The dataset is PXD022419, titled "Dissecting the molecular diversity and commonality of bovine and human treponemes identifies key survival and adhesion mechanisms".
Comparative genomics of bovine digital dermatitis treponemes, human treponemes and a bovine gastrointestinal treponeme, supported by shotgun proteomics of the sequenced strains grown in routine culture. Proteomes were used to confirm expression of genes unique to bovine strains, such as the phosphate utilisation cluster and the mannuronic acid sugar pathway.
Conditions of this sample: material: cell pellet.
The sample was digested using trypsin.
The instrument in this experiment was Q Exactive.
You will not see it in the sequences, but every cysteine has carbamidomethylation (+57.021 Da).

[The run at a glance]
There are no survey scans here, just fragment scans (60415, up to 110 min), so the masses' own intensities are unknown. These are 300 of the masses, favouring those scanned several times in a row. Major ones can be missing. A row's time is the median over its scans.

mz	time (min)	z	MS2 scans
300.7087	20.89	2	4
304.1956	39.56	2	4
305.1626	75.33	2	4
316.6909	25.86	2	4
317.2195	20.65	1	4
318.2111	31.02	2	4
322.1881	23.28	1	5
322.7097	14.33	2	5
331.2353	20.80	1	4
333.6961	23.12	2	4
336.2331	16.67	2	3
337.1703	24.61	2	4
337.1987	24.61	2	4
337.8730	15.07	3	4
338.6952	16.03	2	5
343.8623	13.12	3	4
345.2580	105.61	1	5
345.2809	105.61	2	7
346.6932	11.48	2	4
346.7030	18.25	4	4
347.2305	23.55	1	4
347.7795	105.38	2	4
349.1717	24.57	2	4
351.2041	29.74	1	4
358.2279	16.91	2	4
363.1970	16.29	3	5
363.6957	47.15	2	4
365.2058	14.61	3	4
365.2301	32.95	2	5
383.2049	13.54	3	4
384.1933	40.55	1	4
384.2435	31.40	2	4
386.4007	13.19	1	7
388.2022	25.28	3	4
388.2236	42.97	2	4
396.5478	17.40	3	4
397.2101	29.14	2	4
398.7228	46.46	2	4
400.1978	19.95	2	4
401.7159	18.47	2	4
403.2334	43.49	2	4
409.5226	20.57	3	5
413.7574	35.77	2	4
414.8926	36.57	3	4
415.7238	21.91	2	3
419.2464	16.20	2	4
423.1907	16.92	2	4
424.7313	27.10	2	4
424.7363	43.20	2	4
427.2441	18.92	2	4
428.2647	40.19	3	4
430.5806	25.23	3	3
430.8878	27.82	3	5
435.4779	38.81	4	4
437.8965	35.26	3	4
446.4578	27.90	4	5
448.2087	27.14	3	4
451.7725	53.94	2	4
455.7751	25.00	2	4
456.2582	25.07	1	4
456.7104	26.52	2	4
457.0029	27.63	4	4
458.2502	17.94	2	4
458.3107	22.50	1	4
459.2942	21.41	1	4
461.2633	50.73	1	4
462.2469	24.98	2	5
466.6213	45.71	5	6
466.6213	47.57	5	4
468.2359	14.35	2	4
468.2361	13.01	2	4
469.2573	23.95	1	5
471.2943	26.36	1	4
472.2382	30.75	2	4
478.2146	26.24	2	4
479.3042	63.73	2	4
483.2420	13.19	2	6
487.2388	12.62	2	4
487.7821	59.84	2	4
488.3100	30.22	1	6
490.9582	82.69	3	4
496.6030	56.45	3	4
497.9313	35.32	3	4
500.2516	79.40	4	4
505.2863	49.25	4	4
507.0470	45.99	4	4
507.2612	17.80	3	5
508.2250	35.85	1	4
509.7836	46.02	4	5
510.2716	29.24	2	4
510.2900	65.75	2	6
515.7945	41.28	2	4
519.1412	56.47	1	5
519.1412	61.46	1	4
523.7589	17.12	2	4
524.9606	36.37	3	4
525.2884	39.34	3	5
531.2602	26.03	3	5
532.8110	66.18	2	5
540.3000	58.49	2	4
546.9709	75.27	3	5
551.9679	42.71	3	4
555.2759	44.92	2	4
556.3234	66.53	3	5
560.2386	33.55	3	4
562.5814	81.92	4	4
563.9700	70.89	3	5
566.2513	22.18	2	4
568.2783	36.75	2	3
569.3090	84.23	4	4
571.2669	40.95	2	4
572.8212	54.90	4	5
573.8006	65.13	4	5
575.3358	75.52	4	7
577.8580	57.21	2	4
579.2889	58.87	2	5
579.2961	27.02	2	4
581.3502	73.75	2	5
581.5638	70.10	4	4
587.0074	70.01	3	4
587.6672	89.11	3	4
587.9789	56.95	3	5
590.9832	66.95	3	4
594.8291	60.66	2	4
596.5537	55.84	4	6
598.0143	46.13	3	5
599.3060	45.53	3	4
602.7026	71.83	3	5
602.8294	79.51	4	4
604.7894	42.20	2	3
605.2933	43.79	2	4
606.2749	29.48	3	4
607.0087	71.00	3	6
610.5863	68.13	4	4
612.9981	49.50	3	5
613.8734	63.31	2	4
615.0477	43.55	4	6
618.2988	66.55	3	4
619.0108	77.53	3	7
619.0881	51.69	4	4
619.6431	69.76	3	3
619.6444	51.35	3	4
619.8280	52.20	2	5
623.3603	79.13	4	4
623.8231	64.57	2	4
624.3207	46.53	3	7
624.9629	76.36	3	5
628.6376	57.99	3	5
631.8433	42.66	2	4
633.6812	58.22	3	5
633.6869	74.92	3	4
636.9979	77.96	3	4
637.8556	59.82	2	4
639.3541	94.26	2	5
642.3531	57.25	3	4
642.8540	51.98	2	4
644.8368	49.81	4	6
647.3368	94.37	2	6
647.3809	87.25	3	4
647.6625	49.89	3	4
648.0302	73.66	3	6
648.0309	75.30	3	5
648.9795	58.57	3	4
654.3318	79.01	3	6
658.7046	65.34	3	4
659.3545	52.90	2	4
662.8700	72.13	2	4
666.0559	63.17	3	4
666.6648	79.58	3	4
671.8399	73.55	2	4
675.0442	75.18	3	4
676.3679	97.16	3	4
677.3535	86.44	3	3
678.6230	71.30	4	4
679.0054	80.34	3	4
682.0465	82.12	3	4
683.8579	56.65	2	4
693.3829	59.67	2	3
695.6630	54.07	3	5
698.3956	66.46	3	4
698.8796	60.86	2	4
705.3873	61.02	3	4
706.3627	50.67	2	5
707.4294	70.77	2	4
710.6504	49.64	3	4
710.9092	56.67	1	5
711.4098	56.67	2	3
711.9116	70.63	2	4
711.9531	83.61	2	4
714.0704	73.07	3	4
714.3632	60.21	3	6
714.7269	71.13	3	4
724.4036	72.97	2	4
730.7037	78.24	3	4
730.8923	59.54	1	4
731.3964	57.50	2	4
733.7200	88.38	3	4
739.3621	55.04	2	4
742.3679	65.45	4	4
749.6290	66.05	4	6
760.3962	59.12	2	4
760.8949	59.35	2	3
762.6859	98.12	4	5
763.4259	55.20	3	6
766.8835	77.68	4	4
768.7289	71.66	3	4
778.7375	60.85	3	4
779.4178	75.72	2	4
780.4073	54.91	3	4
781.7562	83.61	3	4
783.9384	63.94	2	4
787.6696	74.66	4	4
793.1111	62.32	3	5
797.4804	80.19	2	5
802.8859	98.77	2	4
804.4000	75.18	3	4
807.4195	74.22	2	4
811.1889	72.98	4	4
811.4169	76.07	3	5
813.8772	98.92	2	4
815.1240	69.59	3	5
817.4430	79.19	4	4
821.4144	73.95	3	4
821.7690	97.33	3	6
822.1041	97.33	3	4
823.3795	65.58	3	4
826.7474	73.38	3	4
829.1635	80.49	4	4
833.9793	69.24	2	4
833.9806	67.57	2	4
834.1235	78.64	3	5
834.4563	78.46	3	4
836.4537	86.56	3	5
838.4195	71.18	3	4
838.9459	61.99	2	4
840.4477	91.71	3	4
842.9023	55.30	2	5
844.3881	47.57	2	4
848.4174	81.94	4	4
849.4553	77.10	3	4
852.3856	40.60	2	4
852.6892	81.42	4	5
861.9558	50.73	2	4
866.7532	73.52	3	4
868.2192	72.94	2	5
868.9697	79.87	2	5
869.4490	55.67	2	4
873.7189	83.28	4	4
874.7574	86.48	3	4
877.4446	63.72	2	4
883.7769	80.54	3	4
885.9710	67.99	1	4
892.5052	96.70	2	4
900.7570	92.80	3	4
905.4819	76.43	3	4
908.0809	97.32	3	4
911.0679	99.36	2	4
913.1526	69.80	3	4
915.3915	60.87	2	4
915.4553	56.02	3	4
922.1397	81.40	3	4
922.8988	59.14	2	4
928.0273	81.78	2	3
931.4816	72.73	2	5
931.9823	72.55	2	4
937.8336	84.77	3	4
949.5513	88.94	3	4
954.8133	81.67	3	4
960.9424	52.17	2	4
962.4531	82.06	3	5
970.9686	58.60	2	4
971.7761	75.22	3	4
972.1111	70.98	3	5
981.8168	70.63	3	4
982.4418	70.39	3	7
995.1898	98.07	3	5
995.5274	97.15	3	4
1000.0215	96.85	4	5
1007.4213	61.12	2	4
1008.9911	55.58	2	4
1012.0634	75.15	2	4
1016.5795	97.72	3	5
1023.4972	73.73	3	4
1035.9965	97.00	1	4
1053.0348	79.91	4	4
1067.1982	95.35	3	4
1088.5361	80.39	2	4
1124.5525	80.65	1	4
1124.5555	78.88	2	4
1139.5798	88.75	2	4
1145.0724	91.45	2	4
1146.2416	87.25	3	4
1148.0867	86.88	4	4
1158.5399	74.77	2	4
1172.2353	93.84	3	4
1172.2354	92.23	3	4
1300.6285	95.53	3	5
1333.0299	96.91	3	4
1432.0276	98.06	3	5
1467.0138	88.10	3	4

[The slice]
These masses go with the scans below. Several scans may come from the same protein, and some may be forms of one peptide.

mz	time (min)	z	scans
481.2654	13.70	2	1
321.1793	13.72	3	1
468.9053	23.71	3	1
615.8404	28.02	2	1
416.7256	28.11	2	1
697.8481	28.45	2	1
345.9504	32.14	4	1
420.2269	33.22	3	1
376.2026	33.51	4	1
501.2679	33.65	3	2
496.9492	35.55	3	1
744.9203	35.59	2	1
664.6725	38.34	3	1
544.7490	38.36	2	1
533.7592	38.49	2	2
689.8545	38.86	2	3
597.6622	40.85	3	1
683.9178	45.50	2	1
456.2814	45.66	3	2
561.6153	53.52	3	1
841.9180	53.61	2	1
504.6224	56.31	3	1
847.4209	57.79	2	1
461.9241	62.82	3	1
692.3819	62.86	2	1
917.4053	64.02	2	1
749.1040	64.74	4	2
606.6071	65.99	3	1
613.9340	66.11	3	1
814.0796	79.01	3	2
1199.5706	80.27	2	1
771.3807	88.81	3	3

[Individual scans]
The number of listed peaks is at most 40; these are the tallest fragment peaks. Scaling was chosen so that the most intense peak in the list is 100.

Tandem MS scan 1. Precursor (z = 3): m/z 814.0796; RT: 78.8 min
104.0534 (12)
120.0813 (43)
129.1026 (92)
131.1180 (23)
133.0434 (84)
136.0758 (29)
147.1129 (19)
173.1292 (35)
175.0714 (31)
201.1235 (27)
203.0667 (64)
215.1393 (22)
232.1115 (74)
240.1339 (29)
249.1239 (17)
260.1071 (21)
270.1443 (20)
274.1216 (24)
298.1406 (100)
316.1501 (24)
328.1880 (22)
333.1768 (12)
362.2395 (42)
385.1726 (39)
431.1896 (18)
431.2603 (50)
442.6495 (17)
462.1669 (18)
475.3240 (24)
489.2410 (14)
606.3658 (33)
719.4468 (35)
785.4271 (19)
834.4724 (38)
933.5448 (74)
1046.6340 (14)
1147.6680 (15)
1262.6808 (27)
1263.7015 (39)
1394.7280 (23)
Fragment assignments:
mz,ion
147.1129,y1+ +K
362.2395,y3+ +SK
475.3240,y4+ +I
606.3658,y5+ +M
719.4468,y6+ +L
834.4724,y7+ +D
933.5448,y8+ +V
1046.6340,y9+ +I
1147.6680,y10+ +T
203.0667,b2+ +DS
316.1501,b3+ +L
129.1026,y1-H2O+
298.1406,b3-H2O+
175.0714,a2+
173.1292,int SL-CO
201.1235,int SL
215.1393,int IT
232.1115,int CV-CO
260.1071,int CV
274.1216,int LC
328.1880,int IVD
462.1669,int TNMD
104.0534,immonium M
133.0434,immonium C(cam)
Peptide matches: {"DSLCVGSITNMDTIVDLMISKK": 0.99}

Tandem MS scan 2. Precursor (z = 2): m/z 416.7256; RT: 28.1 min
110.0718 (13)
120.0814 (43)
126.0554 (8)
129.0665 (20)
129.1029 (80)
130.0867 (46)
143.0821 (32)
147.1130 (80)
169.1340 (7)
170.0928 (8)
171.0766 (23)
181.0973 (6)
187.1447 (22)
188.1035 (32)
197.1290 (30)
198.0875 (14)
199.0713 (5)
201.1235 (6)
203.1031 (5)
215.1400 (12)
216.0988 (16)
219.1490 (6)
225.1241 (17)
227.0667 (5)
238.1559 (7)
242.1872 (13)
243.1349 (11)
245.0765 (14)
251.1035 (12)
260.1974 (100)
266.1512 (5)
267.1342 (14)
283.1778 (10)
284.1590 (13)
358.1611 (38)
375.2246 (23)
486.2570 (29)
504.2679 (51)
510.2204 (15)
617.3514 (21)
Fragment assignments:
mz,ion
147.1130,y1+ +K
260.1974,y2+ +L
375.2246,y3+ +D
504.2679,y4+ +E
617.3514,y5+ +I
216.0988,b2+ +NT
129.1029,y1-H2O+
130.0867,y1-NH3+
242.1872,y2-H2O+
486.2570,y4-H2O+
198.0875,b2-H2O+
199.0713,b2-NH3+
188.1035,a2+
187.1447,int TI-CO
197.1290,int TI-H2O
215.1400,int TI
225.1241,int IE-H2O
227.0667,int ED-H2O
243.1349,int IE
245.0765,int ED
358.1611,int IED
Peptide matches: {"NTIEDLK": 0.99}

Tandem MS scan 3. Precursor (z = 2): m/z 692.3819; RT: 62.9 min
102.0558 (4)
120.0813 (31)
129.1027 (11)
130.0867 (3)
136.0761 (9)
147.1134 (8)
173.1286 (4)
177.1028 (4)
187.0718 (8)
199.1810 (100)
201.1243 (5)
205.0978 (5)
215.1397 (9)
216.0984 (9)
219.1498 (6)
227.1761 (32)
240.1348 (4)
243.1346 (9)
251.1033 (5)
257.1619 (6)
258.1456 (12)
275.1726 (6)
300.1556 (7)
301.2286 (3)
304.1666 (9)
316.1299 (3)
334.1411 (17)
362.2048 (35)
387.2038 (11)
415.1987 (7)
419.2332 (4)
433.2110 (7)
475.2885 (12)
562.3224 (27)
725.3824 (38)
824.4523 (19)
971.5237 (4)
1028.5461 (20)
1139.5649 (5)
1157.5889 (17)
Fragment assignments:
mz,ion
147.1134,y1+ +K
275.1726,y2+ +Q
362.2048,y3+ +S
475.2885,y4+ +L
562.3224,y5+ +S
725.3824,y6+ +Y
824.4523,y7+ +V
971.5237,y8+ +F
1028.5461,y9+ +G
1157.5889,y10+ +E
227.1761,b2+ +LL
129.1027,y1-H2O+
130.0867,y1-NH3+
257.1619,y2-H2O+
258.1456,y2-NH3+
199.1810,a2+
173.1286,int SL-CO
177.1028,int GF-CO
187.0718,int EG
201.1243,int SL
205.0978,int GF
215.1397,int LE-CO
216.0984,int SQ
243.1346,int LE
251.1033,int YS
300.1556,int LEG
304.1666,int GFV
316.1299,int EGF-H2O
334.1411,int EGF
433.2110,int EGFV
102.0558,immonium E
120.0813,immonium F
136.0761,immonium Y
Peptide matches: {"LLEGFVYSLSQK": 0.99}

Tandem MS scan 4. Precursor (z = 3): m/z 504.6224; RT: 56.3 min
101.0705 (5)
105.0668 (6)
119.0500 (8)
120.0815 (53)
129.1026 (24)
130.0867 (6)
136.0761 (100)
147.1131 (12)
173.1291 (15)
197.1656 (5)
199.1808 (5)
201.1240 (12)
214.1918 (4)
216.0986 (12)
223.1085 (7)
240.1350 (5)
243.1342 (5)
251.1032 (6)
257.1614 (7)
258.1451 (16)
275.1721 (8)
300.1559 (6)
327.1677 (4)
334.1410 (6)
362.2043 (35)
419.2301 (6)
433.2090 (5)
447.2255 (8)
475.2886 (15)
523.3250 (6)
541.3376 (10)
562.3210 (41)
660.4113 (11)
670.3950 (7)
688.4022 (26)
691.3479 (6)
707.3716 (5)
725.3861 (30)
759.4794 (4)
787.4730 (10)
Against scan 3, this peptide measures about 128.10 Da heavier. The peaks in common include that scan's y1+, y2+, y3+, y4+, y5+ and y6+.
Fragment assignments:
mz,ion
147.1131,y1+ +K
275.1721,y2+ +Q
362.2043,y3+ +S
475.2886,y4+ +L
562.3210,y5+ +S
725.3861,y6+ +Y
541.3376,b5+
688.4022,b6+ +F
787.4730,b7+ +V
129.1026,y1-H2O+
130.0867,y1-NH3+
257.1614,y2-H2O+
258.1451,y2-NH3+
707.3716,y6-H2O+
523.3250,b5-H2O+
670.3950,b6-H2O+
214.1918,a2+
660.4113,a6+
759.4794,a7+
173.1291,int SL-CO
201.1240,int SL
216.0986,int SQ
223.1085,int YS-CO
243.1342,int LE
251.1032,int YS
300.1559,int LEG
334.1410,int EGF
433.2090,int EGFV
447.2255,int LEGF
101.0705,immonium Q
120.0815,immonium F
136.0761,immonium Y
Peptide matches: {"KLLEGFVYSLSQK": 0.99}

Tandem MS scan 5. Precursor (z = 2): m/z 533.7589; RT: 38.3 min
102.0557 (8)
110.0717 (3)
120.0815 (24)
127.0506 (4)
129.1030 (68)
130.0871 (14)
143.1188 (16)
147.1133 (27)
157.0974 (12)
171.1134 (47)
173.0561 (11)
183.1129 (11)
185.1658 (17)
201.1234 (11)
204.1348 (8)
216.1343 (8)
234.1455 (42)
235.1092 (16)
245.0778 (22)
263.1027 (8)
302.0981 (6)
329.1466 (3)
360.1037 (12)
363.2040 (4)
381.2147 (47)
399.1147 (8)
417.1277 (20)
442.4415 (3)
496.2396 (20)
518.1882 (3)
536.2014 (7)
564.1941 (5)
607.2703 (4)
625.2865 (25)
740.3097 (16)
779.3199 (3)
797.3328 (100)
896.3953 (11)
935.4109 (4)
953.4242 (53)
Fragment assignments:
mz,ion
147.1133,y1+ +K
234.1455,y2+ +S
381.2147,y3+ +F
496.2396,y4+ +D
625.2865,y5+ +E
740.3097,y6+ +D
797.3328,y7+ +G
896.3953,y8+ +V
953.4242,y9+ +G
171.1134,b2+ +LG
129.1030,y1-H2O+
130.0871,y1-NH3+
216.1343,y2-H2O+
363.2040,y3-H2O+
607.2703,y5-H2O+
779.3199,y7-H2O+
935.4109,y9-H2O+
143.1188,a2+
157.0974,int GV
173.0561,int GD
235.1092,int FS
245.0778,int DE
263.1027,int DF
302.0981,int GDE
329.1466,int GVGD
360.1037,int DED
417.1277,int GDED
102.0557,immonium E
120.0815,immonium F
Peptide matches: {"LGVGDEDFSK": 0.99}

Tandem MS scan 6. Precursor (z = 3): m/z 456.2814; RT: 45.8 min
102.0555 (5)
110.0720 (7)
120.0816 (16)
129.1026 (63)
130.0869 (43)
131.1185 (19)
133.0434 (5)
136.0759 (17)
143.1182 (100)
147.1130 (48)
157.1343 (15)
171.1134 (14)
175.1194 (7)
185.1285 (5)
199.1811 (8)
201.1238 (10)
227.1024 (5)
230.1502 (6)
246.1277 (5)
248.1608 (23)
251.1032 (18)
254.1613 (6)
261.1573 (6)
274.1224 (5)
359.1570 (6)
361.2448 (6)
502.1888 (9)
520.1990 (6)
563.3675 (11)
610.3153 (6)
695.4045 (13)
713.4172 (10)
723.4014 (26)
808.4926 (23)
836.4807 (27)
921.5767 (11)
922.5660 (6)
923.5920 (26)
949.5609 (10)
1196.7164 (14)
Fragment assignments:
mz,ion
147.1130,y1+ +K
248.1608,y2+ +T
361.2448,y3+ +L
1196.7164,y10+
171.1134,b2+ +GL
129.1026,y1-H2O+
130.0869,y1-NH3+
230.1502,y2-H2O+
143.1182,a2+
246.1277,int LC-CO
254.1613,int PR
274.1224,int LC
563.3675,int PRPVI
133.0434,immonium C(cam)
Peptide matches: {"GLLCPRPVILTK": 0.90}

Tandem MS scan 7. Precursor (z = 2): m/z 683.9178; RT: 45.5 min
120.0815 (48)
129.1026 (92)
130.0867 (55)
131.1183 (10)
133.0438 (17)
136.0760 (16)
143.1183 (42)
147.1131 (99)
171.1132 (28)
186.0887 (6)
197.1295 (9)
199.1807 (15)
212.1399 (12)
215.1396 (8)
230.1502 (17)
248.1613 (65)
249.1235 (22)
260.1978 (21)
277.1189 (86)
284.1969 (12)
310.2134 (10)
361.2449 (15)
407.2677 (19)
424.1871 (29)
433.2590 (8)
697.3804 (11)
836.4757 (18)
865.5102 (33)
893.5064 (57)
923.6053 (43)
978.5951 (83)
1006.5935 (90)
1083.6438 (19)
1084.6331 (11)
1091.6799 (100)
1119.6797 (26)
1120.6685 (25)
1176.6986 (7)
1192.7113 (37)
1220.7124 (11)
The same neutral mass as scan 6, at another charge and at about the same time. Recurring here: scan 6's b2+, y1+, y2+ and y3+.
Fragment assignments:
mz,ion
147.1131,y1+ +K
248.1613,y2+ +T
361.2449,y3+ +L
923.6053,y8+
1083.6438,y9+ +C
171.1132,b2+ +GL
284.1969,b3+ +L
697.3804,b6+ +CPR
893.5064,b8+ +PV
1006.5935,b9+ +I
1119.6797,b10+ +L
1220.7124,b11+ +T
129.1026,y1-H2O+
130.0867,y1-NH3+
230.1502,y2-H2O+
143.1183,a2+
865.5102,a8+
978.5951,a9+
1091.6799,a10+
197.1295,int PV
215.1396,int LT
310.2134,int PVI
133.0438,immonium C(cam)
Peptide matches: {"GLLCPRPVILTK": 0.99}

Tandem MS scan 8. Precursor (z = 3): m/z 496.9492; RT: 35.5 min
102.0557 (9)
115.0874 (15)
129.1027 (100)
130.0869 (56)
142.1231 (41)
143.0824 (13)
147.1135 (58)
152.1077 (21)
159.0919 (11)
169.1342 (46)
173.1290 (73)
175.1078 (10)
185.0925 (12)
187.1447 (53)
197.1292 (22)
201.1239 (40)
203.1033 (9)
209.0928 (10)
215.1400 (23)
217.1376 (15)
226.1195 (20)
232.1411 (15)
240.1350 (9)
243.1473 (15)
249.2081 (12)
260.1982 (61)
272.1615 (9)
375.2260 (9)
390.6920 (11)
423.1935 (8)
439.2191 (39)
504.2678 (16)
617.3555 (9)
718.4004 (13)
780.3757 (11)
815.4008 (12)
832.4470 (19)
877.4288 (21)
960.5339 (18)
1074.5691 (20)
Relative to scan 2, this peptide measures about 656.39 Da heavier. The peaks in common include scan 2's y1+, y2+, y3+, y4+ and y5+.
Fragment assignments:
mz,ion
147.1135,y1+ +K
260.1982,y2+ +L
375.2260,y3+ +D
504.2678,y4+ +E
617.3555,y5+ +I
718.4004,y6+ +T
832.4470,y7+ +N
960.5339,y8+ +K
215.1400,b2+ +LT
129.1027,y1-H2O+
130.0869,y1-NH3+
197.1292,b2-H2O+
187.1447,a2+
102.0557,immonium E
Peptide matches: {"LTTVNKNTIEDLK": 0.99}

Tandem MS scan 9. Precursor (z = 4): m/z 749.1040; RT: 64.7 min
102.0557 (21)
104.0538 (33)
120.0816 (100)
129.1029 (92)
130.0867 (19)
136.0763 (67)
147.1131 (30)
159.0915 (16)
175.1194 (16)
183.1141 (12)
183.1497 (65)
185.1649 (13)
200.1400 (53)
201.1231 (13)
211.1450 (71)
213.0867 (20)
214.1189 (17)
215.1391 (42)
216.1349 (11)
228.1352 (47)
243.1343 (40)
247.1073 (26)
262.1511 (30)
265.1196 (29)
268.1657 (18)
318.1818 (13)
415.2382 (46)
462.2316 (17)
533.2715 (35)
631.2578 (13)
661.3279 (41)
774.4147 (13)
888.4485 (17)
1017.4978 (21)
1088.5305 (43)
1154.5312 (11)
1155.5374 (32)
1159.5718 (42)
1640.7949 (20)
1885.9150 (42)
Fragment assignments:
mz,ion
147.1131,y1+ +K
1885.9150,y17+
129.1029,y1-H2O+
130.0867,y1-NH3+
102.0557,immonium E
104.0538,immonium M
120.0816,immonium F
Peptide matches: {"MSNDGDEFIVVFSSDRLGVGDEDFSKK": 0.60}
Another precursor seems to contribute: LEYTVIGVNVAAENLQAAESR/3 at m/z 749.73, with y1+ 175.1194, b2+ 243.1343, y2+ 262.1511, y4+ 462.2316, y5+ 533.2715, y6+ 661.3279, y7+ 774.4147, y8+ 888.4485, y9+ 1017.4978, y10+ 1088.5305, y11+ 1159.5718

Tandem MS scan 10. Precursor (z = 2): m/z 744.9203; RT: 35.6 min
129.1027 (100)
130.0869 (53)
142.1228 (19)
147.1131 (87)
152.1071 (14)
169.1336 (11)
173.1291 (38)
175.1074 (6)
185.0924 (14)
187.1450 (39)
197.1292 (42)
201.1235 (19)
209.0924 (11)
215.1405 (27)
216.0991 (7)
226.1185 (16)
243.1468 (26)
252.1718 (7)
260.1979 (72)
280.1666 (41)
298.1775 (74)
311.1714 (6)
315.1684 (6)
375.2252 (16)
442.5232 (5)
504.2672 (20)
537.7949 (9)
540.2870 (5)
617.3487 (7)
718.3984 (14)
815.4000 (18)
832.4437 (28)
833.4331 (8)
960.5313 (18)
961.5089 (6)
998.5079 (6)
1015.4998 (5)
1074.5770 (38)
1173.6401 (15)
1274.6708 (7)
The same neutral mass as scan 8, in a different charge state and at about the same time. Shared peaks include scan 8's y1+, y2+, y3+, y4+, y5+, y6+, y7+ and y8+.
Fragment assignments:
mz,ion
147.1131,y1+ +K
260.1979,y2+ +L
375.2252,y3+ +D
504.2672,y4+ +E
617.3487,y5+ +I
718.3984,y6+ +T
832.4437,y7+ +N
960.5313,y8+ +K
1074.5770,y9+ +N
537.7949,y9++
1173.6401,y10+ +V
215.1405,b2+ +LT
129.1027,y1-H2O+
130.0869,y1-NH3+
197.1292,b2-H2O+
298.1775,b3-H2O+
187.1450,a2+
173.1291,int TV-CO
201.1235,int TV
216.0991,int NT
243.1468,int NK
315.1684,int TVN
Peptide matches: {"LTTVNKNTIEDLK": 0.99}

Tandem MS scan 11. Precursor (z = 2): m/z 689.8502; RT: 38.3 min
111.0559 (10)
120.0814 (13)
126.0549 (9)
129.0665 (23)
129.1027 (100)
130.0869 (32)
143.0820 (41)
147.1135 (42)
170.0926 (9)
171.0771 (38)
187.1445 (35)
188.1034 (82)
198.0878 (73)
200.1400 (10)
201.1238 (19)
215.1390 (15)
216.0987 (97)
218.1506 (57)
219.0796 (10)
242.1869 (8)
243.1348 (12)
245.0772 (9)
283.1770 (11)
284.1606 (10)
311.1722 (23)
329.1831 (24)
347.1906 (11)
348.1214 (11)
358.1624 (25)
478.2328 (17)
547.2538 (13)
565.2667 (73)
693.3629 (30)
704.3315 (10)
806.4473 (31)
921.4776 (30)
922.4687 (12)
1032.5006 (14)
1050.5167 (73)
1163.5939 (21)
Relative to scan 2, the neutral mass is about 546.25 Da heavier. Shared peaks include that scan's b2+ and y1+. Moved by the same mass: scan 2's y2+ to 806.4473 (y7+ here), y3+ to 921.4776 (y8+ here), y4+ to 1050.5167 (y9+ here), y5+ to 1163.5939 (y10+ here).
Fragment assignments:
mz,ion
147.1135,y1+ +K
218.1506,y2+ +A
347.1906,y3+ +E
478.2328,y4+ +M
565.2667,y5+ +S
693.3629,y6+ +K
806.4473,y7+ +L
921.4776,y8+ +D
1050.5167,y9+ +E
1163.5939,y10+ +I
216.0987,b2+ +NT
329.1831,b3+ +I
1032.5006,b9+
129.1027,y1-H2O+
130.0869,y1-NH3+
200.1400,y2-H2O+
201.1238,y2-NH3+
547.2538,y5-H2O+
198.0878,b2-H2O+
311.1722,b3-H2O+
188.1034,a2+
187.1445,int TI-CO
215.1390,int TI
219.0796,int SM
242.1869,int LK
243.1348,int IE
245.0772,int ED
348.1214,int SME
358.1624,int IED
Peptide matches: {"NTIEDLKSMEAK": 0.99}

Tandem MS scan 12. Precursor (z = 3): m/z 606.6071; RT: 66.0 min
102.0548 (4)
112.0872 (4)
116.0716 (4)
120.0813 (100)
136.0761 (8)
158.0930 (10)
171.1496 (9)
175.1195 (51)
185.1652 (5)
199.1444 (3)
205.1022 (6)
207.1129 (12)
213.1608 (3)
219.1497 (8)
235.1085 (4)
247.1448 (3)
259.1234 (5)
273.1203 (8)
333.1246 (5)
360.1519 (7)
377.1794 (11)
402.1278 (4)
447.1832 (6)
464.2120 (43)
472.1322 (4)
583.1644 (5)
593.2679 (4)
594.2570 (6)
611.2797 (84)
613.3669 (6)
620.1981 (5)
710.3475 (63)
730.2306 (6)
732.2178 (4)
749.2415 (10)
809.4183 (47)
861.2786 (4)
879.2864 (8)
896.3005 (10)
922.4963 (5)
Fragment assignments:
mz,ion
175.1195,y1+ +R
377.1794,y3+ +SD
464.2120,y4+ +S
611.2797,y5+ +F
710.3475,y6+ +V
809.4183,y7+ +V
922.4963,y8+ +I
333.1246,b3+ +MSN
620.1981,b6+ +DGD
749.2415,b7+ +E
896.3005,b8+ +F
158.0930,y1-NH3+
273.1203,y2-NH3+
360.1519,y3-NH3+
447.1832,y4-NH3+
593.2679,y5-H2O+
594.2570,y5-NH3+
732.2178,b7-NH3+
879.2864,b8-NH3+
171.1496,int VV-CO
185.1652,int IV-CO
199.1444,int VV
207.1129,int FS-CO
213.1608,int IV
219.1497,int VF-CO
235.1085,int FS
247.1448,int VF
402.1278,int NDGD
102.0548,immonium E
112.0872,immonium R-NH3
120.0813,immonium F
Peptide matches: {"MSNDGDEFIVVFSSDR": 0.99}

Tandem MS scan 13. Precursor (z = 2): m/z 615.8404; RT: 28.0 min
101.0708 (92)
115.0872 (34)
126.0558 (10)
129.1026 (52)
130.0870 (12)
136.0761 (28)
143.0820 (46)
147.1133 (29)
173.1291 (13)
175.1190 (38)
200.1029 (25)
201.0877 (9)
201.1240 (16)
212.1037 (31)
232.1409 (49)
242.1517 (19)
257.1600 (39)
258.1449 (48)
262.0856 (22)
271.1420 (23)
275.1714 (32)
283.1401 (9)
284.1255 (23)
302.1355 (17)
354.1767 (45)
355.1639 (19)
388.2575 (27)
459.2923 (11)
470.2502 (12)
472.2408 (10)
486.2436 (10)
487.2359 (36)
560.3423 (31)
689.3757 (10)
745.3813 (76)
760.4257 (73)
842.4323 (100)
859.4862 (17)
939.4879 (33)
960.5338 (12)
Fragment assignments:
mz,ion
147.1133,y1+ +K
275.1714,y2+ +Q
388.2575,y3+ +I
459.2923,y4+ +A
560.3423,y5+ +T
689.3757,y6+ +E
760.4257,y7+ +A
859.4862,y8+ +V
960.5338,y9+ +T
143.0820,b2+ +AA
271.1420,b3+ +Q
129.1026,y1-H2O+
130.0870,y1-NH3+
257.1600,y2-H2O+
258.1449,y2-NH3+
354.1767,b4-H2O+
355.1639,b4-NH3+
939.4879,b10-NH3+
115.0872,a2+
173.1291,int TV-CO
200.1029,int AQ
201.0877,int AE
201.1240,int TV
242.1517,int IQ
284.1255,int AET-H2O
302.1355,int AET
101.0708,immonium Q
Peptide matches: {"AAQTVAETAIQK": 0.99}

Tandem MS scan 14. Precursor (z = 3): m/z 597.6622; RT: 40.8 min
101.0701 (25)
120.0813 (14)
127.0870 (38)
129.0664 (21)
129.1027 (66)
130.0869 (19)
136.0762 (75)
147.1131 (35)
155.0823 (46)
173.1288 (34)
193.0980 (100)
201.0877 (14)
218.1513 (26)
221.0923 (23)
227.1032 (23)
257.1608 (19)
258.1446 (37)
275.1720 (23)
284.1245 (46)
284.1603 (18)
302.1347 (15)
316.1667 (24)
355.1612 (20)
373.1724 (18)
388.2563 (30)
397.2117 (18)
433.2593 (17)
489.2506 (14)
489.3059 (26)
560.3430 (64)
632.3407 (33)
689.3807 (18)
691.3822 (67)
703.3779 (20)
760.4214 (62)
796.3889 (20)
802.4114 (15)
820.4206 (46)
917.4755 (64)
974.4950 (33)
Against scan 13, the neutral mass is about 560.30 Da heavier. The peaks in common include that scan's y1+, y2+, y3+, y5+, y6+ and y7+. Moved by the same mass: scan 13's b2+ to 703.3779 (b7+ here).
Fragment assignments:
mz,ion
147.1131,y1+ +K
275.1720,y2+ +Q
388.2563,y3+ +I
560.3430,y5+ +TA
689.3807,y6+ +E
760.4214,y7+ +A
632.3407,b6+
703.3779,b7+ +A
129.1027,y1-H2O+
130.0869,y1-NH3+
257.1608,y2-H2O+
258.1446,y2-NH3+
397.2117,b4-NH3+
284.1245,int AET-H2O
302.1347,int AET
316.1667,int PFA
373.1724,int AETA
101.0701,immonium Q
120.0813,immonium F
Peptide matches: {"KSTPFAAQTVAETAIQK": 0.99}
Another precursor seems to contribute: GYGPEMATGLAK/2 at m/z 597.80, with y2+ 218.1513, b2+ 221.0923, y5+ 489.3059, y7+ 691.3822, y8+ 820.4206, y9+ 917.4755, y10+ 974.4950

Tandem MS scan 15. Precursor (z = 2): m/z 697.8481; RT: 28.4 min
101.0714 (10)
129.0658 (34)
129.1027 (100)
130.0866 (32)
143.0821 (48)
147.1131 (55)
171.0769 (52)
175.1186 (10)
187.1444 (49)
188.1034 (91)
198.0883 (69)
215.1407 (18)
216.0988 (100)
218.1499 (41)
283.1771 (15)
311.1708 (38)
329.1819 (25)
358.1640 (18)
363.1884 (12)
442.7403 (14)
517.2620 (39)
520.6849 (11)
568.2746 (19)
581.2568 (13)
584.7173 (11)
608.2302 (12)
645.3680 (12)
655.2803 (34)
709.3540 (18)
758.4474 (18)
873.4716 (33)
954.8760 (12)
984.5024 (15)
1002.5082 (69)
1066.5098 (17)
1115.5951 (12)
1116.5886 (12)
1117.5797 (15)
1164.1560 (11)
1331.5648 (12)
Compared with scan 11, this peptide measures about 16.00 Da heavier. Recurring here: that scan's b2+, b3+, y1+ and y2+. Moved by the same mass: that scan's y5+ to 581.2568, y6+ to 709.3540, y9+ to 1066.5098.
Fragment assignments:
mz,ion
147.1131,y1+ +K
218.1499,y2+ +A
581.2568,y5+ +SM(ox)E
709.3540,y6+ +K
1066.5098,y9+ +EDL
216.0988,b2+ +NT
329.1819,b3+ +I
129.1027,y1-H2O+
130.0866,y1-NH3+
517.2620,y5-CH4SO+
873.4716,y8-CH4SO+
1002.5082,y9-CH4SO+
1115.5951,y10-CH4SO+
198.0883,b2-H2O+
311.1708,b3-H2O+
984.5024,b9-CH4SO+
188.1034,a2+
187.1444,int TI-CO
215.1407,int TI
358.1640,int IED
1116.5886,y10-CH4SO+ iso1
Peptide matches: {"NTIEDLKSM(ox)EAK": 0.99}

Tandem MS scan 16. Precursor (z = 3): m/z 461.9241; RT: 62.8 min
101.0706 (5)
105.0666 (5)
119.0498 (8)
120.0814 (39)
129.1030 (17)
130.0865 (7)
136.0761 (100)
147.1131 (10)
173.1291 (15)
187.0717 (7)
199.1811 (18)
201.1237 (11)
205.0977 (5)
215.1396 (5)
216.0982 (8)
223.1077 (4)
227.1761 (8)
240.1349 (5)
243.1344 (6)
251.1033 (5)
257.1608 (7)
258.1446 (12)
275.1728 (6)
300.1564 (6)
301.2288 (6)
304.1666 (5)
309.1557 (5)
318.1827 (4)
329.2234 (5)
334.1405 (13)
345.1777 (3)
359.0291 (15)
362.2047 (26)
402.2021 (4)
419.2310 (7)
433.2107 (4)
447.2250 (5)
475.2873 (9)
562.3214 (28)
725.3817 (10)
The same neutral mass as scan 3, in a different charge state and at about the same time. The peaks in common include that scan's b2+, y1+, y2+, y3+, y4+, y5+ and y6+.
Fragment assignments:
mz,ion
147.1131,y1+ +K
275.1728,y2+ +Q
362.2047,y3+ +S
475.2873,y4+ +L
562.3214,y5+ +S
725.3817,y6+ +Y
227.1761,b2+ +LL
129.1030,y1-H2O+
130.0865,y1-NH3+
257.1608,y2-H2O+
258.1446,y2-NH3+
345.1777,y3-NH3+
199.1811,a2+
173.1291,int SL-CO
187.0717,int EG
201.1237,int SL
205.0977,int GF
215.1396,int LE-CO
216.0982,int SQ
223.1077,int YS-CO
243.1344,int LE
251.1033,int YS
300.1564,int LEG
304.1666,int GFV
334.1405,int EGF
433.2107,int EGFV
447.2250,int LEGF
101.0706,immonium Q
120.0814,immonium F
136.0761,immonium Y
Peptide matches: {"LLEGFVYSLSQK": 0.99}

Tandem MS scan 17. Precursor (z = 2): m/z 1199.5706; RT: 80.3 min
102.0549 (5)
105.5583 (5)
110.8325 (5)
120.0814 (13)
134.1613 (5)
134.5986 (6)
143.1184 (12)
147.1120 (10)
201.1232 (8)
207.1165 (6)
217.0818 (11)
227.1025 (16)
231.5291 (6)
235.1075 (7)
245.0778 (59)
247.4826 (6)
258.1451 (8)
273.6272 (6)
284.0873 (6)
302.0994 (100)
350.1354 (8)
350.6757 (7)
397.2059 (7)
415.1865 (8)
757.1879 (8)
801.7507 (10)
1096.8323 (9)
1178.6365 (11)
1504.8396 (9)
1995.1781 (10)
Fragment assignments:
mz,ion
147.1120,y1+ +K
1178.6365,y11+
245.0778,b2+ +DE
302.0994,b3+ +G
415.1865,b4+ +I
284.0873,b3-H2O+
217.0818,a2+
201.1232,int IS
227.1025,int PE
235.1075,int SF
258.1451,int GIS
350.1354,int SFD
102.0549,immonium E
120.0814,immonium F
Peptide matches: {"DEGISFDPEETGSSFLENALIK": 0.60}

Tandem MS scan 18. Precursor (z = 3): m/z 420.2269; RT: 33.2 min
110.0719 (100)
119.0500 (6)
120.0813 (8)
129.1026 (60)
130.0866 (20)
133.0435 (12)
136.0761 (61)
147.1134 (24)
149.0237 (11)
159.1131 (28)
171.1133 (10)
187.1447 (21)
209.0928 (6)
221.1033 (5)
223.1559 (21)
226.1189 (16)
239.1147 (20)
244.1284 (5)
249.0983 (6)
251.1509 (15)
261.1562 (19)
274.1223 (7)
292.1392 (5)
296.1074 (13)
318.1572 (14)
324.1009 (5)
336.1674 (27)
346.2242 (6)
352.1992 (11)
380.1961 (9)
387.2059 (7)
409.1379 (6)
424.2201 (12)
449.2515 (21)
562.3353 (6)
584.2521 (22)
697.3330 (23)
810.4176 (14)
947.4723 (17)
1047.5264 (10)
Fragment assignments:
mz,ion
147.1134,y1+ +K
261.1562,y2+ +N
424.2201,y3+ +Y
584.2521,y4+ +C
697.3330,y5+ +I
810.4176,y6+ +I
947.4723,y7+ +H
449.2515,b4+
562.3353,b5+ +I
129.1026,y1-H2O+
130.0866,y1-NH3+
244.1284,y2-NH3+
221.1033,int TH-H2O
223.1559,int HI-CO
239.1147,int TH
251.1509,int HI
274.1223,int IC
296.1074,int CY-CO
318.1572,int PTH-H2O
324.1009,int CY
336.1674,int PTH
352.1992,int THI
387.2059,int IIC
110.0719,immonium H
133.0435,immonium C(cam)
136.0761,immonium Y
Peptide matches: {"IPTHIICYNK": 0.99}

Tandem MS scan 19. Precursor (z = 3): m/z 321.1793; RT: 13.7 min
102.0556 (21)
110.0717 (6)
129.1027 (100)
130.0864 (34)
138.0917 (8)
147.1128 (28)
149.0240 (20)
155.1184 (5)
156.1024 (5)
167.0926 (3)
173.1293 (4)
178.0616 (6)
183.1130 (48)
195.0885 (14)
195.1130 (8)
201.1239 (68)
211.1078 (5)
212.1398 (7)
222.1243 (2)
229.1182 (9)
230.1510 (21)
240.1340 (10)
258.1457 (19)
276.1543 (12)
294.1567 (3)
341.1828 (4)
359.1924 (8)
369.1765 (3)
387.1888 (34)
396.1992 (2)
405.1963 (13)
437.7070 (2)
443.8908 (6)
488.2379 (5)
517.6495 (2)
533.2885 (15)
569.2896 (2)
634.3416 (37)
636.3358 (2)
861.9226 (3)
Fragment assignments:
mz,ion
147.1128,y1+ +K
276.1543,y2+ +E
405.1963,y3+ +E
533.2885,y4+ +K
634.3416,y5+ +T
229.1182,b2+ +VE
129.1027,y1-H2O+
130.0864,y1-NH3+
258.1457,y2-H2O+
387.1888,y3-H2O+
211.1078,b2-H2O+
201.1239,a2+
212.1398,int TK-H2O
230.1510,int TK
341.1828,int TKE-H2O
359.1924,int TKE
488.2379,int TKEE
102.0556,immonium E
Peptide matches: {"VEVTKEEK": 0.99}

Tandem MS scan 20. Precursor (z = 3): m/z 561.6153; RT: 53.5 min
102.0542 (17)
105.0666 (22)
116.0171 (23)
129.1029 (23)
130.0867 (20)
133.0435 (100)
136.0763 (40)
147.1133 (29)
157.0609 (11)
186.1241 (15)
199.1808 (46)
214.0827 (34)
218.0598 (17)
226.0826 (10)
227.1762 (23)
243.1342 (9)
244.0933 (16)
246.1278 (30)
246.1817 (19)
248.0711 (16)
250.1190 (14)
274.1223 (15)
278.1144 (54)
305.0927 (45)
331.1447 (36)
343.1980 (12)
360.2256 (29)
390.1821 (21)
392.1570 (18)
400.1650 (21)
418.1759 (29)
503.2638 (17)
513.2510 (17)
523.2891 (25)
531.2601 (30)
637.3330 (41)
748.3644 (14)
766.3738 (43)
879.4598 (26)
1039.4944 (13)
Fragment assignments:
mz,ion
147.1133,y1+ +K
246.1817,y2+ +V
360.2256,y3+ +N
523.2891,y4+ +Y
637.3330,y5+ +N
766.3738,y6+ +E
879.4598,y7+ +L
1039.4944,y8+ +C
227.1762,b2+ +IL
531.2601,b5+ +SCG
129.1029,y1-H2O+
130.0867,y1-NH3+
343.1980,y3-NH3+
748.3644,y6-H2O+
513.2510,b5-H2O+
199.1808,a2+
503.2638,a5+
218.0598,int CG
226.0826,int EN-H2O
243.1342,int LE
244.0933,int EN
246.1278,int LC-CO
248.0711,int SC
250.1190,int NY-CO
274.1223,int LC
278.1144,int NY
305.0927,int SCG
331.1447,int CGL
392.1570,int NYN
418.1759,int LSCG
102.0542,immonium E
133.0435,immonium C(cam)
136.0763,immonium Y
Peptide matches: {"ILSCGLCLENYNVK": 0.99}

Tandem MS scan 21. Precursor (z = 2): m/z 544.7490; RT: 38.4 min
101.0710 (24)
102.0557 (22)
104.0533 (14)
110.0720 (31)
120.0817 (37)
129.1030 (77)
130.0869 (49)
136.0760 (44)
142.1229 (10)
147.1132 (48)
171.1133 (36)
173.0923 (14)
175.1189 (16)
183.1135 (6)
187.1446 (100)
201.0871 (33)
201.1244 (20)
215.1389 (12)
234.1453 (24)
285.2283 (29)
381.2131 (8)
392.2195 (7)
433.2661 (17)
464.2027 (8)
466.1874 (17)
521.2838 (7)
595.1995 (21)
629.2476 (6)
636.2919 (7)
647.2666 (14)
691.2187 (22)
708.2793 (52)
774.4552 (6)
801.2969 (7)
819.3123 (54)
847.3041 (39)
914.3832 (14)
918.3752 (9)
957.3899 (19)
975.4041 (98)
Compared with scan 5, this peptide measures about 21.98 Da heavier. The peaks in common include scan 5's b2+, y1+, y2+ and y3+. Moved by the same mass: scan 5's y5+ to 647.2666, y7+ to 819.3123, y8+ to 918.3752, y9+ to 975.4041.
Fragment assignments:
mz,ion
147.1132,y1+ +K
234.1453,y2+ +S
381.2131,y3+ +F
647.2666,y5+ +ED(na)
819.3123,y7+ +GD
918.3752,y8+ +V
975.4041,y9+ +G
171.1133,b2+ +LG
708.2793,b7+
129.1030,y1-H2O+
130.0869,y1-NH3+
629.2476,y5-H2O+
801.2969,y7-H2O+
957.3899,y9-H2O+
102.0557,immonium E
120.0817,immonium F
Peptide matches: {"LGVGDEDFSK plus a sodium ion in place of a proton (+21.982 Da), site not determined": 0.90}

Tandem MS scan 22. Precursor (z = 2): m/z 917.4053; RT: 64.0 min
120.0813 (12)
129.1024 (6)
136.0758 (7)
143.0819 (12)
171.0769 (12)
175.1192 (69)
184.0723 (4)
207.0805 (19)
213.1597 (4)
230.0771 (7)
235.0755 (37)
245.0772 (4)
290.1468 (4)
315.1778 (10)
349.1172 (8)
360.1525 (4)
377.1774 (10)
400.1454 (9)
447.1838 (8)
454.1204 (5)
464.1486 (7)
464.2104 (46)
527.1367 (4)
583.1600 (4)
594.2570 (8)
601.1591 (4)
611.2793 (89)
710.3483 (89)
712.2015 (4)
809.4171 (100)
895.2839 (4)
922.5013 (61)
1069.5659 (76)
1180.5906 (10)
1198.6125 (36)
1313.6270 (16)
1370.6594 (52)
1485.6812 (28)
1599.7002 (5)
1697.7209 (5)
Compared with scan 12, the neutral mass is about 16.00 Da heavier. The peaks in common include scan 12's y1+, y3+, y4+, y5+, y6+, y7+ and y8+. Moved by the same mass: scan 12's b3+ to 349.1172.
Fragment assignments:
mz,ion
175.1192,y1+ +R
290.1468,y2+ +D
377.1774,y3+ +S
464.2104,y4+ +S
611.2793,y5+ +F
710.3483,y6+ +V
809.4171,y7+ +V
922.5013,y8+ +I
1069.5659,y9+ +F
1198.6125,y10+ +E
1313.6270,y11+ +D
1370.6594,y12+ +G
1485.6812,y13+ +D
235.0755,b2+ +M(ox)S
349.1172,b3+ +N
464.1486,b4+ +D
360.1525,y3-NH3+
447.1838,y4-NH3+
594.2570,y5-NH3+
1180.5906,y10-H2O+
171.0769,b2-CH4SO+
400.1454,b4-CH4SO+
895.2839,b8-NH3+
207.0805,a2+
213.1597,int IV
230.0771,int ND
245.0772,int DE
120.0813,immonium F
Peptide matches: {"M(ox)SNDGDEFIVVFSSDR": 0.99}

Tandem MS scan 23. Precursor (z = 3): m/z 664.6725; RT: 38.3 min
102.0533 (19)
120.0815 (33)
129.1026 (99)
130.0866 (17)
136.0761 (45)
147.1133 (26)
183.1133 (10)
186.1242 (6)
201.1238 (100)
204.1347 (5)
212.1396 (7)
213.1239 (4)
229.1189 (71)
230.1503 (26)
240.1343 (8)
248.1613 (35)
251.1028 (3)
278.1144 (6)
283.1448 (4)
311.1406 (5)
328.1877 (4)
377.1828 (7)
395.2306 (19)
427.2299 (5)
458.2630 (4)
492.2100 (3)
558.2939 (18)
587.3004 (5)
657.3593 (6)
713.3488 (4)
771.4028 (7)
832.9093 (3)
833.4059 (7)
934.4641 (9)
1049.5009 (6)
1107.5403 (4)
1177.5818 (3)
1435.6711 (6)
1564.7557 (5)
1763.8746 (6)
Against scan 19, the neutral mass is about 1030.48 Da heavier. Recurring here: that scan's b2+ and y1+. Moved by the same mass: that scan's y3+ to 1435.6711 (y11+ here).
Fragment assignments:
mz,ion
147.1133,y1+ +K
248.1613,y2+ +T
395.2306,y3+ +F
558.2939,y4+ +Y
657.3593,y5+ +V
771.4028,y6+ +N
934.4641,y7+ +Y
1049.5009,y8+ +D
1177.5818,y9+ +K
1435.6711,y11+ +EE
832.9093,y13++ +TK
1763.8746,y14+ +V
229.1189,b2+ +VE
328.1877,b3+ +V
129.1026,y1-H2O+
130.0866,y1-NH3+
230.1503,y2-H2O+
201.1238,a2+
278.1144,int YN
283.1448,int YF-CO
311.1406,int YF
377.1828,int YNV
458.2630,int EVTK
492.2100,int DYNV
120.0815,immonium F
136.0761,immonium Y
Peptide matches: {"VEVTKEEKDYNVYFTK": 0.99}

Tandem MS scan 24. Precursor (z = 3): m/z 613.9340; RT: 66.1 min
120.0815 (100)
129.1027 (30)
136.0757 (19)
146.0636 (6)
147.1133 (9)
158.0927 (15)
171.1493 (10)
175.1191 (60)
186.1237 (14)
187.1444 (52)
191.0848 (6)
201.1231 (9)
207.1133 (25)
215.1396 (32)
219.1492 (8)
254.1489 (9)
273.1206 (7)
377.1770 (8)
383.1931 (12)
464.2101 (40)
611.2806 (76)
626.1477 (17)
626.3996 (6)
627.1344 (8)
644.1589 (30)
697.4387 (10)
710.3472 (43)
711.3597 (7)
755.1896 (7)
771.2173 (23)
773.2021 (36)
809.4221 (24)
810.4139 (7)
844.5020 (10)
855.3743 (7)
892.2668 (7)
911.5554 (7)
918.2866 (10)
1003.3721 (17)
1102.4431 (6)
Against scan 12, the neutral mass is about 21.98 Da heavier. Shared peaks include scan 12's y1+, y3+, y4+, y5+, y6+ and y7+. Shifted by that mass: that scan's b7+ to 771.2173, b8+ to 918.2866.
Fragment assignments:
mz,ion
175.1191,y1+ +R
377.1770,y3+ +SD
464.2101,y4+ +S
611.2806,y5+ +F
710.3472,y6+ +V
809.4221,y7+ +V
771.2173,b7+
918.2866,b8+ +F
158.0927,y1-NH3+
273.1206,y2-NH3+
191.0848,a2+
120.0815,immonium F
Peptide matches: {"MSNDGDEFIVVFSSDR, carrying a sodium ion in place of a proton (+21.982 Da) at an undetermined site": 0.90}

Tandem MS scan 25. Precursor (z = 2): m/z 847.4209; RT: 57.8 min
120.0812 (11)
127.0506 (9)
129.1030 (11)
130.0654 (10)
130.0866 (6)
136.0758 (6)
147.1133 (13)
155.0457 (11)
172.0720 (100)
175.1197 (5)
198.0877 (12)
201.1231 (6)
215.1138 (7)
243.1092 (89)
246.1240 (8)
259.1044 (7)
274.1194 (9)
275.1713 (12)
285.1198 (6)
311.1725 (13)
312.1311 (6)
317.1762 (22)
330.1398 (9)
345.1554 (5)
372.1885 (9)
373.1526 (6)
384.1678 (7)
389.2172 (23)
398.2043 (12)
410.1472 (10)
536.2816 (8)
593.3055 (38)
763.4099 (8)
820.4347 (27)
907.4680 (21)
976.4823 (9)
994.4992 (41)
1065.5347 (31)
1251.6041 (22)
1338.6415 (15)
Fragment assignments:
mz,ion
147.1133,y1+ +K
275.1713,y3+ +GA
389.2172,y4+ +N
536.2816,y5+ +F
593.3055,y6+ +G
763.4099,y8+ +GL
820.4347,y9+ +G
907.4680,y10+ +S
994.4992,y11+ +S
1065.5347,y12+ +A
1251.6041,y13+ +W
1338.6415,y14+ +S
172.0720,b2+ +GN
243.1092,b3+ +A
129.1030,y1-H2O+
130.0866,y1-NH3+
201.1231,y2-NH3+
372.1885,y4-NH3+
976.4823,y11-H2O+
155.0457,b2-NH3+
215.1138,a3+
246.1240,int SW-CO
274.1194,int SW
345.1554,int SWA
120.0812,immonium F
Peptide matches: {"GNALSWASSGGLGFNGAK": 0.99}

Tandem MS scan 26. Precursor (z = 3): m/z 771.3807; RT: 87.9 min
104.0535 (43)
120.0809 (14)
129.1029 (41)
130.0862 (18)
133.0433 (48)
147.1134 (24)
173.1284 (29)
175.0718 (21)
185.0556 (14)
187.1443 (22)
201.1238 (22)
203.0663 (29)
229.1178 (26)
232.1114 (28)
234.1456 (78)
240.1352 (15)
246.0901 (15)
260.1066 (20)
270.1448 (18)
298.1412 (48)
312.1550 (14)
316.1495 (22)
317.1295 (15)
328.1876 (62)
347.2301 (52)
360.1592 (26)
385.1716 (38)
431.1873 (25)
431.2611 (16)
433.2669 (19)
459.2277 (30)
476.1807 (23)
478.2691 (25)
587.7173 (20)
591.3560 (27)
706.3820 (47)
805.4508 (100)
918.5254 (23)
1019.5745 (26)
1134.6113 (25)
Compared with scan 1, the neutral mass is about 128.10 Da lighter. The peaks in common include scan 1's b2+, b3+ and y1+. Shifted by that mass: scan 1's y3+ to 234.1456 (y2+ here), y4+ to 347.2301 (y3+ here), y5+ to 478.2691 (y4+ here), y6+ to 591.3560 (y5+ here), y7+ to 706.3820 (y6+ here).
Fragment assignments:
mz,ion
147.1134,y1+ +K
234.1456,y2+ +S
347.2301,y3+ +I
478.2691,y4+ +M
591.3560,y5+ +L
706.3820,y6+ +D
805.4508,y7+ +V
918.5254,y8+ +I
1019.5745,y9+ +T
1134.6113,y10+ +D
203.0663,b2+ +DS
316.1495,b3+ +L
476.1807,b4+ +C
129.1029,y1-H2O+
130.0862,y1-NH3+
185.0556,b2-H2O+
298.1412,b3-H2O+
175.0718,a2+
173.1284,int SL-CO
201.1238,int SL
229.1178,int DL
232.1114,int CV-CO
246.0901,int NM
260.1066,int CV
317.1295,int CVG
328.1876,int IVD
360.1592,int DLM
459.2277,int VDLM
104.0535,immonium M
133.0433,immonium C(cam)
Peptide matches: {"DSLCVGSITNMDTIVDLMISK": 0.99}

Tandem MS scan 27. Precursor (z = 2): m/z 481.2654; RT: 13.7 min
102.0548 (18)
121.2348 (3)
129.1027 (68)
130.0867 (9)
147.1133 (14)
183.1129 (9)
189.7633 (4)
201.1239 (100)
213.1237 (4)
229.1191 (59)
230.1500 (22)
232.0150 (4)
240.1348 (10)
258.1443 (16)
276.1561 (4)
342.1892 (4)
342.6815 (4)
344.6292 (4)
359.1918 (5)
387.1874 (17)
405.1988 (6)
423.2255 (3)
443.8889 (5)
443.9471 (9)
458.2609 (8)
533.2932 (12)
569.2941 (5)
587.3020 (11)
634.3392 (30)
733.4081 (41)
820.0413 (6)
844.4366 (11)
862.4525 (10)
The same neutral mass as scan 19, in a different charge state and at about the same time. Recurring here: that scan's b2+, y1+, y2+, y3+, y4+ and y5+.
Fragment assignments:
mz,ion
147.1133,y1+ +K
276.1561,y2+ +E
405.1988,y3+ +E
533.2932,y4+ +K
634.3392,y5+ +T
733.4081,y6+ +V
862.4525,y7+ +E
229.1191,b2+ +VE
129.1027,y1-H2O+
130.0867,y1-NH3+
258.1443,y2-H2O+
387.1874,y3-H2O+
844.4366,y7-H2O+
201.1239,a2+
230.1500,int TK
359.1918,int TKE
458.2609,int EVTK
102.0548,immonium E
Peptide matches: {"VEVTKEEK": 0.99}

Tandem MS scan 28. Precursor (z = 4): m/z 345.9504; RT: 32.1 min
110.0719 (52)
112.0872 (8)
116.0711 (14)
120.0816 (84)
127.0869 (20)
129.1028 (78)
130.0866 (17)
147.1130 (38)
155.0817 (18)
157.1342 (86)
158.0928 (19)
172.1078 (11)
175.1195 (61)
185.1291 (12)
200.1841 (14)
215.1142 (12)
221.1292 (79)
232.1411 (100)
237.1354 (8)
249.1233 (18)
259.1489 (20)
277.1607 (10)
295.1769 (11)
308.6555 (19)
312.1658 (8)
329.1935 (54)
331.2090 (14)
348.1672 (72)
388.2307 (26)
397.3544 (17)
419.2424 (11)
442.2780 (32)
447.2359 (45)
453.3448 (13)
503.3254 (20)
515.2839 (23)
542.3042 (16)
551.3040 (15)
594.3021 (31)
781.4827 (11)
Fragment assignments:
mz,ion
175.1195,y1+ +R
232.1411,y2+ +G
331.2090,y3+ +V
388.2307,y4+ +G
542.3042,y6+ +GP
158.0928,y1-NH3+
215.1142,y2-NH3+
348.1672,b3-H2O+
447.2359,b4-H2O+
594.3021,b5-H2O+
127.0869,int GP-CO
155.0817,int GP
237.1354,int VH
110.0719,immonium H
112.0872,immonium R-NH3
120.0816,immonium F
Peptide matches: {"EVHVFVKGPGVGR": 0.90}

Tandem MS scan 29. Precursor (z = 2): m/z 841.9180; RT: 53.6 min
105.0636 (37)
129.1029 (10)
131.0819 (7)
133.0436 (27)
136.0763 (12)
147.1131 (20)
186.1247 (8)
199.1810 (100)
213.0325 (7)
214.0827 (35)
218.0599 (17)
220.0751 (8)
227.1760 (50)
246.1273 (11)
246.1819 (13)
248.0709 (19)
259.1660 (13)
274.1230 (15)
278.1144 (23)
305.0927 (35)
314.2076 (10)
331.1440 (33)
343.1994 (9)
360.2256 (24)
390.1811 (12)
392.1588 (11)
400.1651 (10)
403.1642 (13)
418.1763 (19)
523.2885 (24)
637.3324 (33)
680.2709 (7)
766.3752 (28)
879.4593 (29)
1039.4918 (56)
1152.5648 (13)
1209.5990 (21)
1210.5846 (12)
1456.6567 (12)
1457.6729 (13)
The same neutral mass as scan 20, at another charge and at about the same time. The peaks in common include that scan's y1+, y2+, y3+, y4+, y5+, y6+, y7+ and y8+.
Fragment assignments:
mz,ion
147.1131,y1+ +K
246.1819,y2+ +V
360.2256,y3+ +N
523.2885,y4+ +Y
637.3324,y5+ +N
766.3752,y6+ +E
879.4593,y7+ +L
1039.4918,y8+ +C
1152.5648,y9+ +L
1209.5990,y10+ +G
1456.6567,y12+ +SC
227.1760,b2+ +IL
314.2076,b3+ +S
129.1029,y1-H2O+
343.1994,y3-NH3+
199.1810,a2+
218.0599,int CG
220.0751,int SC-CO
246.1273,int LC-CO
248.0709,int SC
274.1230,int LC
278.1144,int NY
305.0927,int SCG
331.1440,int CGL
392.1588,int NYN
403.1642,int CLE
418.1763,int LSCG
133.0436,immonium C(cam)
136.0763,immonium Y
Peptide matches: {"ILSCGLCLENYNVK": 0.99}

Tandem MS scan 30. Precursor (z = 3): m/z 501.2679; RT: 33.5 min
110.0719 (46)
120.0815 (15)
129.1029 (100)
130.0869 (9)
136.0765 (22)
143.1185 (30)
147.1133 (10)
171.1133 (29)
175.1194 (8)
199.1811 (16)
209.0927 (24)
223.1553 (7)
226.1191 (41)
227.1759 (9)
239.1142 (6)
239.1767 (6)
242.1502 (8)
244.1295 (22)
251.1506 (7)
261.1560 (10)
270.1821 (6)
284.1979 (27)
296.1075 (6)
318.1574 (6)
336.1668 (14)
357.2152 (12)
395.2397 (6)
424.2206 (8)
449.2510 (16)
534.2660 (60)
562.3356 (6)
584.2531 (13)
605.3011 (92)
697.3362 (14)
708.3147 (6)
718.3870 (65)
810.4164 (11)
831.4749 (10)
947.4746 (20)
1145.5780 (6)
Compared with scan 18, this peptide measures about 243.12 Da heavier. The peaks in common include that scan's y1+, y2+, y3+, y4+, y5+, y6+ and y7+.
Fragment assignments:
mz,ion
147.1133,y1+ +K
261.1560,y2+ +N
424.2206,y3+ +Y
584.2531,y4+ +C
697.3362,y5+ +I
810.4164,y6+ +I
947.4746,y7+ +H
1145.5780,y9+ +PT
244.1295,b2+ +DK
357.2152,b3+ +I
129.1029,y1-H2O+
130.0869,y1-NH3+
226.1191,b2-H2O+
318.1574,int PTH-H2O
336.1668,int PTH
449.2510,int IPTH
562.3356,int PTHII
110.0719,immonium H
136.0765,immonium Y
Peptide matches: {"DKIPTHIICYNK": 0.99}
Another precursor seems to contribute: GIILAGGSGTR/2 at m/z 501.29, with b2+ 171.1133, y1+ 175.1194, b3+ 284.1979, y6+ 534.2660, y7+ 605.3011, y8+ 718.3870, y9+ 831.4749

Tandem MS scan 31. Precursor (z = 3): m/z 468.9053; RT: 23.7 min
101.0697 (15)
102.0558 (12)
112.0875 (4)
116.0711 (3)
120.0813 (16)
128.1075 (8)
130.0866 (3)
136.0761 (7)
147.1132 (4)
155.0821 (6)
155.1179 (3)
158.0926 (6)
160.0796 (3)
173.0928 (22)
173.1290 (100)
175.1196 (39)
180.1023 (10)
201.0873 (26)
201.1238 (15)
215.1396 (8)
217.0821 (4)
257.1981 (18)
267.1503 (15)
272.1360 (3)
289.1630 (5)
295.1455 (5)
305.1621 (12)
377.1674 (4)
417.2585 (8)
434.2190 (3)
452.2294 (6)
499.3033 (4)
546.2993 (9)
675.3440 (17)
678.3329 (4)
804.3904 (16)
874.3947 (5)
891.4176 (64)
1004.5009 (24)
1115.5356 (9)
Fragment assignments:
mz,ion
175.1196,y1+ +R
289.1630,y2+ +N
417.2585,y3+ +K
546.2993,y4+ +E
675.3440,y5+ +E
804.3904,y6+ +E
891.4176,y7+ +S
1004.5009,y8+ +L
201.1238,b2+ +TV
158.0926,y1-NH3+
272.1360,y2-NH3+
874.3947,y7-NH3+
1115.5356,y9-H2O+
173.1290,a2+
173.0928,int AE-CO
201.0873,int AE
217.0821,int SE
102.0558,immonium E
112.0875,immonium R-NH3
Peptide matches: {"TVAELSEEEKNR": 0.99}

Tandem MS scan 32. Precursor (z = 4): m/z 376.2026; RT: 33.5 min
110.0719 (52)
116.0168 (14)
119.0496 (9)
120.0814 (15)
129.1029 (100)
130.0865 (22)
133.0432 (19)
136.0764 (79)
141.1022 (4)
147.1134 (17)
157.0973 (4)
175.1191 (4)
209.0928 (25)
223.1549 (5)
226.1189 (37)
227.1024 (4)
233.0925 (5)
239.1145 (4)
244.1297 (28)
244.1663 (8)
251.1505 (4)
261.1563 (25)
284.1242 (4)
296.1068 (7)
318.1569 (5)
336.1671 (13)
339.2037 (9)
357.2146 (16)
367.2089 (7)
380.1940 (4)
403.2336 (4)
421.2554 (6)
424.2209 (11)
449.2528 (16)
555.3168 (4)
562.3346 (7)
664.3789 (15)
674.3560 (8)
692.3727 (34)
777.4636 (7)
The same neutral mass as scan 30, at another charge and at about the same time. Recurring here: that scan's b2+, b3+, y1+, y2+ and y3+.
Fragment assignments:
mz,ion
147.1134,y1+ +K
261.1563,y2+ +N
424.2209,y3+ +Y
244.1297,b2+ +DK
357.2146,b3+ +I
555.3168,b5+ +PT
692.3727,b6+ +H
403.2336,b7++ +I
129.1029,y1-H2O+
130.0865,y1-NH3+
226.1189,b2-H2O+
227.1024,b2-NH3+
339.2037,b3-H2O+
664.3789,a6+
223.1549,int HI-CO
239.1145,int TH
251.1505,int HI
318.1569,int PTH-H2O
336.1671,int PTH
449.2528,int IPTH
562.3346,int PTHII
110.0719,immonium H
133.0432,immonium C(cam)
136.0764,immonium Y
Peptide matches: {"DKIPTHIICYNK": 0.99}

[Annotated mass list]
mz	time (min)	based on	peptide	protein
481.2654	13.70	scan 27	VEVTKEEK	yedF
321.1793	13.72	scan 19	VEVTKEEK	yedF
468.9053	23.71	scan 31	TVAELSEEEKNR	rdgB
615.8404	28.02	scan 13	AAQTVAETAIQK	rpsK
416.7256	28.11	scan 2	NTIEDLK	yedF
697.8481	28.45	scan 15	NTIEDLKSM(ox)EAK	yedF
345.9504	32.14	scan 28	EVHVFVKGPGVGR	rpsK
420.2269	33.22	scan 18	IPTHIICYNK	yedF
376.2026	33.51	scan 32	DKIPTHIICYNK	yedF
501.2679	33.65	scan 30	DKIPTHIICYNK	yedF
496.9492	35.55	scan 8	LTTVNKNTIEDLK	yedF
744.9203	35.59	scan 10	LTTVNKNTIEDLK	yedF
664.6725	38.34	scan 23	VEVTKEEKDYNVYFTK	yedF
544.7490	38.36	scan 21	LGVGDEDFSK + a sodium ion in place of a proton (+21.982 Da) (site open)	yedF
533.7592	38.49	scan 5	LGVGDEDFSK	yedF
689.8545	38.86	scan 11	NTIEDLKSMEAK	yedF
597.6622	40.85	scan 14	KSTPFAAQTVAETAIQK	rpsK
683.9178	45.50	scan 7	GLLCPRPVILTK	yedF
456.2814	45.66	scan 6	GLLCPRPVILTK	yedF
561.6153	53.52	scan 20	ILSCGLCLENYNVK	yedF
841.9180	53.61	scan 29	ILSCGLCLENYNVK	yedF
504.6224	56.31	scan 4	KLLEGFVYSLSQK	yedF
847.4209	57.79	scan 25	GNALSWASSGGLGFNGAK	rpsK
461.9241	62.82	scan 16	LLEGFVYSLSQK	yedF
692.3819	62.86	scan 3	LLEGFVYSLSQK	yedF
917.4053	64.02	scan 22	M(ox)SNDGDEFIVVFSSDR	yedF
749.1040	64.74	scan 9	MSNDGDEFIVVFSSDRLGVGDEDFSKK (uncertain)	yedF, if the peptide is right
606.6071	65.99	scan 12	MSNDGDEFIVVFSSDR	yedF
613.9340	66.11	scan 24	MSNDGDEFIVVFSSDR + a sodium ion in place of a proton (+21.982 Da) (site open)	yedF
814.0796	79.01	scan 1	DSLCVGSITNMDTIVDLMISKK	yedF
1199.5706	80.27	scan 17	DEGISFDPEETGSSFLENALIK (uncertain)	rdgB, if the peptide is right
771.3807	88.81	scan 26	DSLCVGSITNMDTIVDLMISK	yedF

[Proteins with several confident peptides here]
- Scans 1, 2, 3, 4, 5, 6, 7, 8, 10, 11, 12, 15, 16, 18, 19, 20, 21, 22, 23, 24, 26, 27, 29, 30 and 32: 15 peptides of Selenium metabolism protein YedF (yedF, A0A0B7GUF4, Treponema phagedenis). These scans cover residues 8-19, 54-69, 80-130, 134-151 and 155-190 of its 195 residues. Scan 9 may belong here too.
- Scans 13, 14, 25 and 28: 4 peptides of Small ribosomal subunit protein uS11 (rpsK, A0A0B7H1Z9, Treponema phagedenis). These scans cover residues 36-70 and 78-90 of its 126 residues.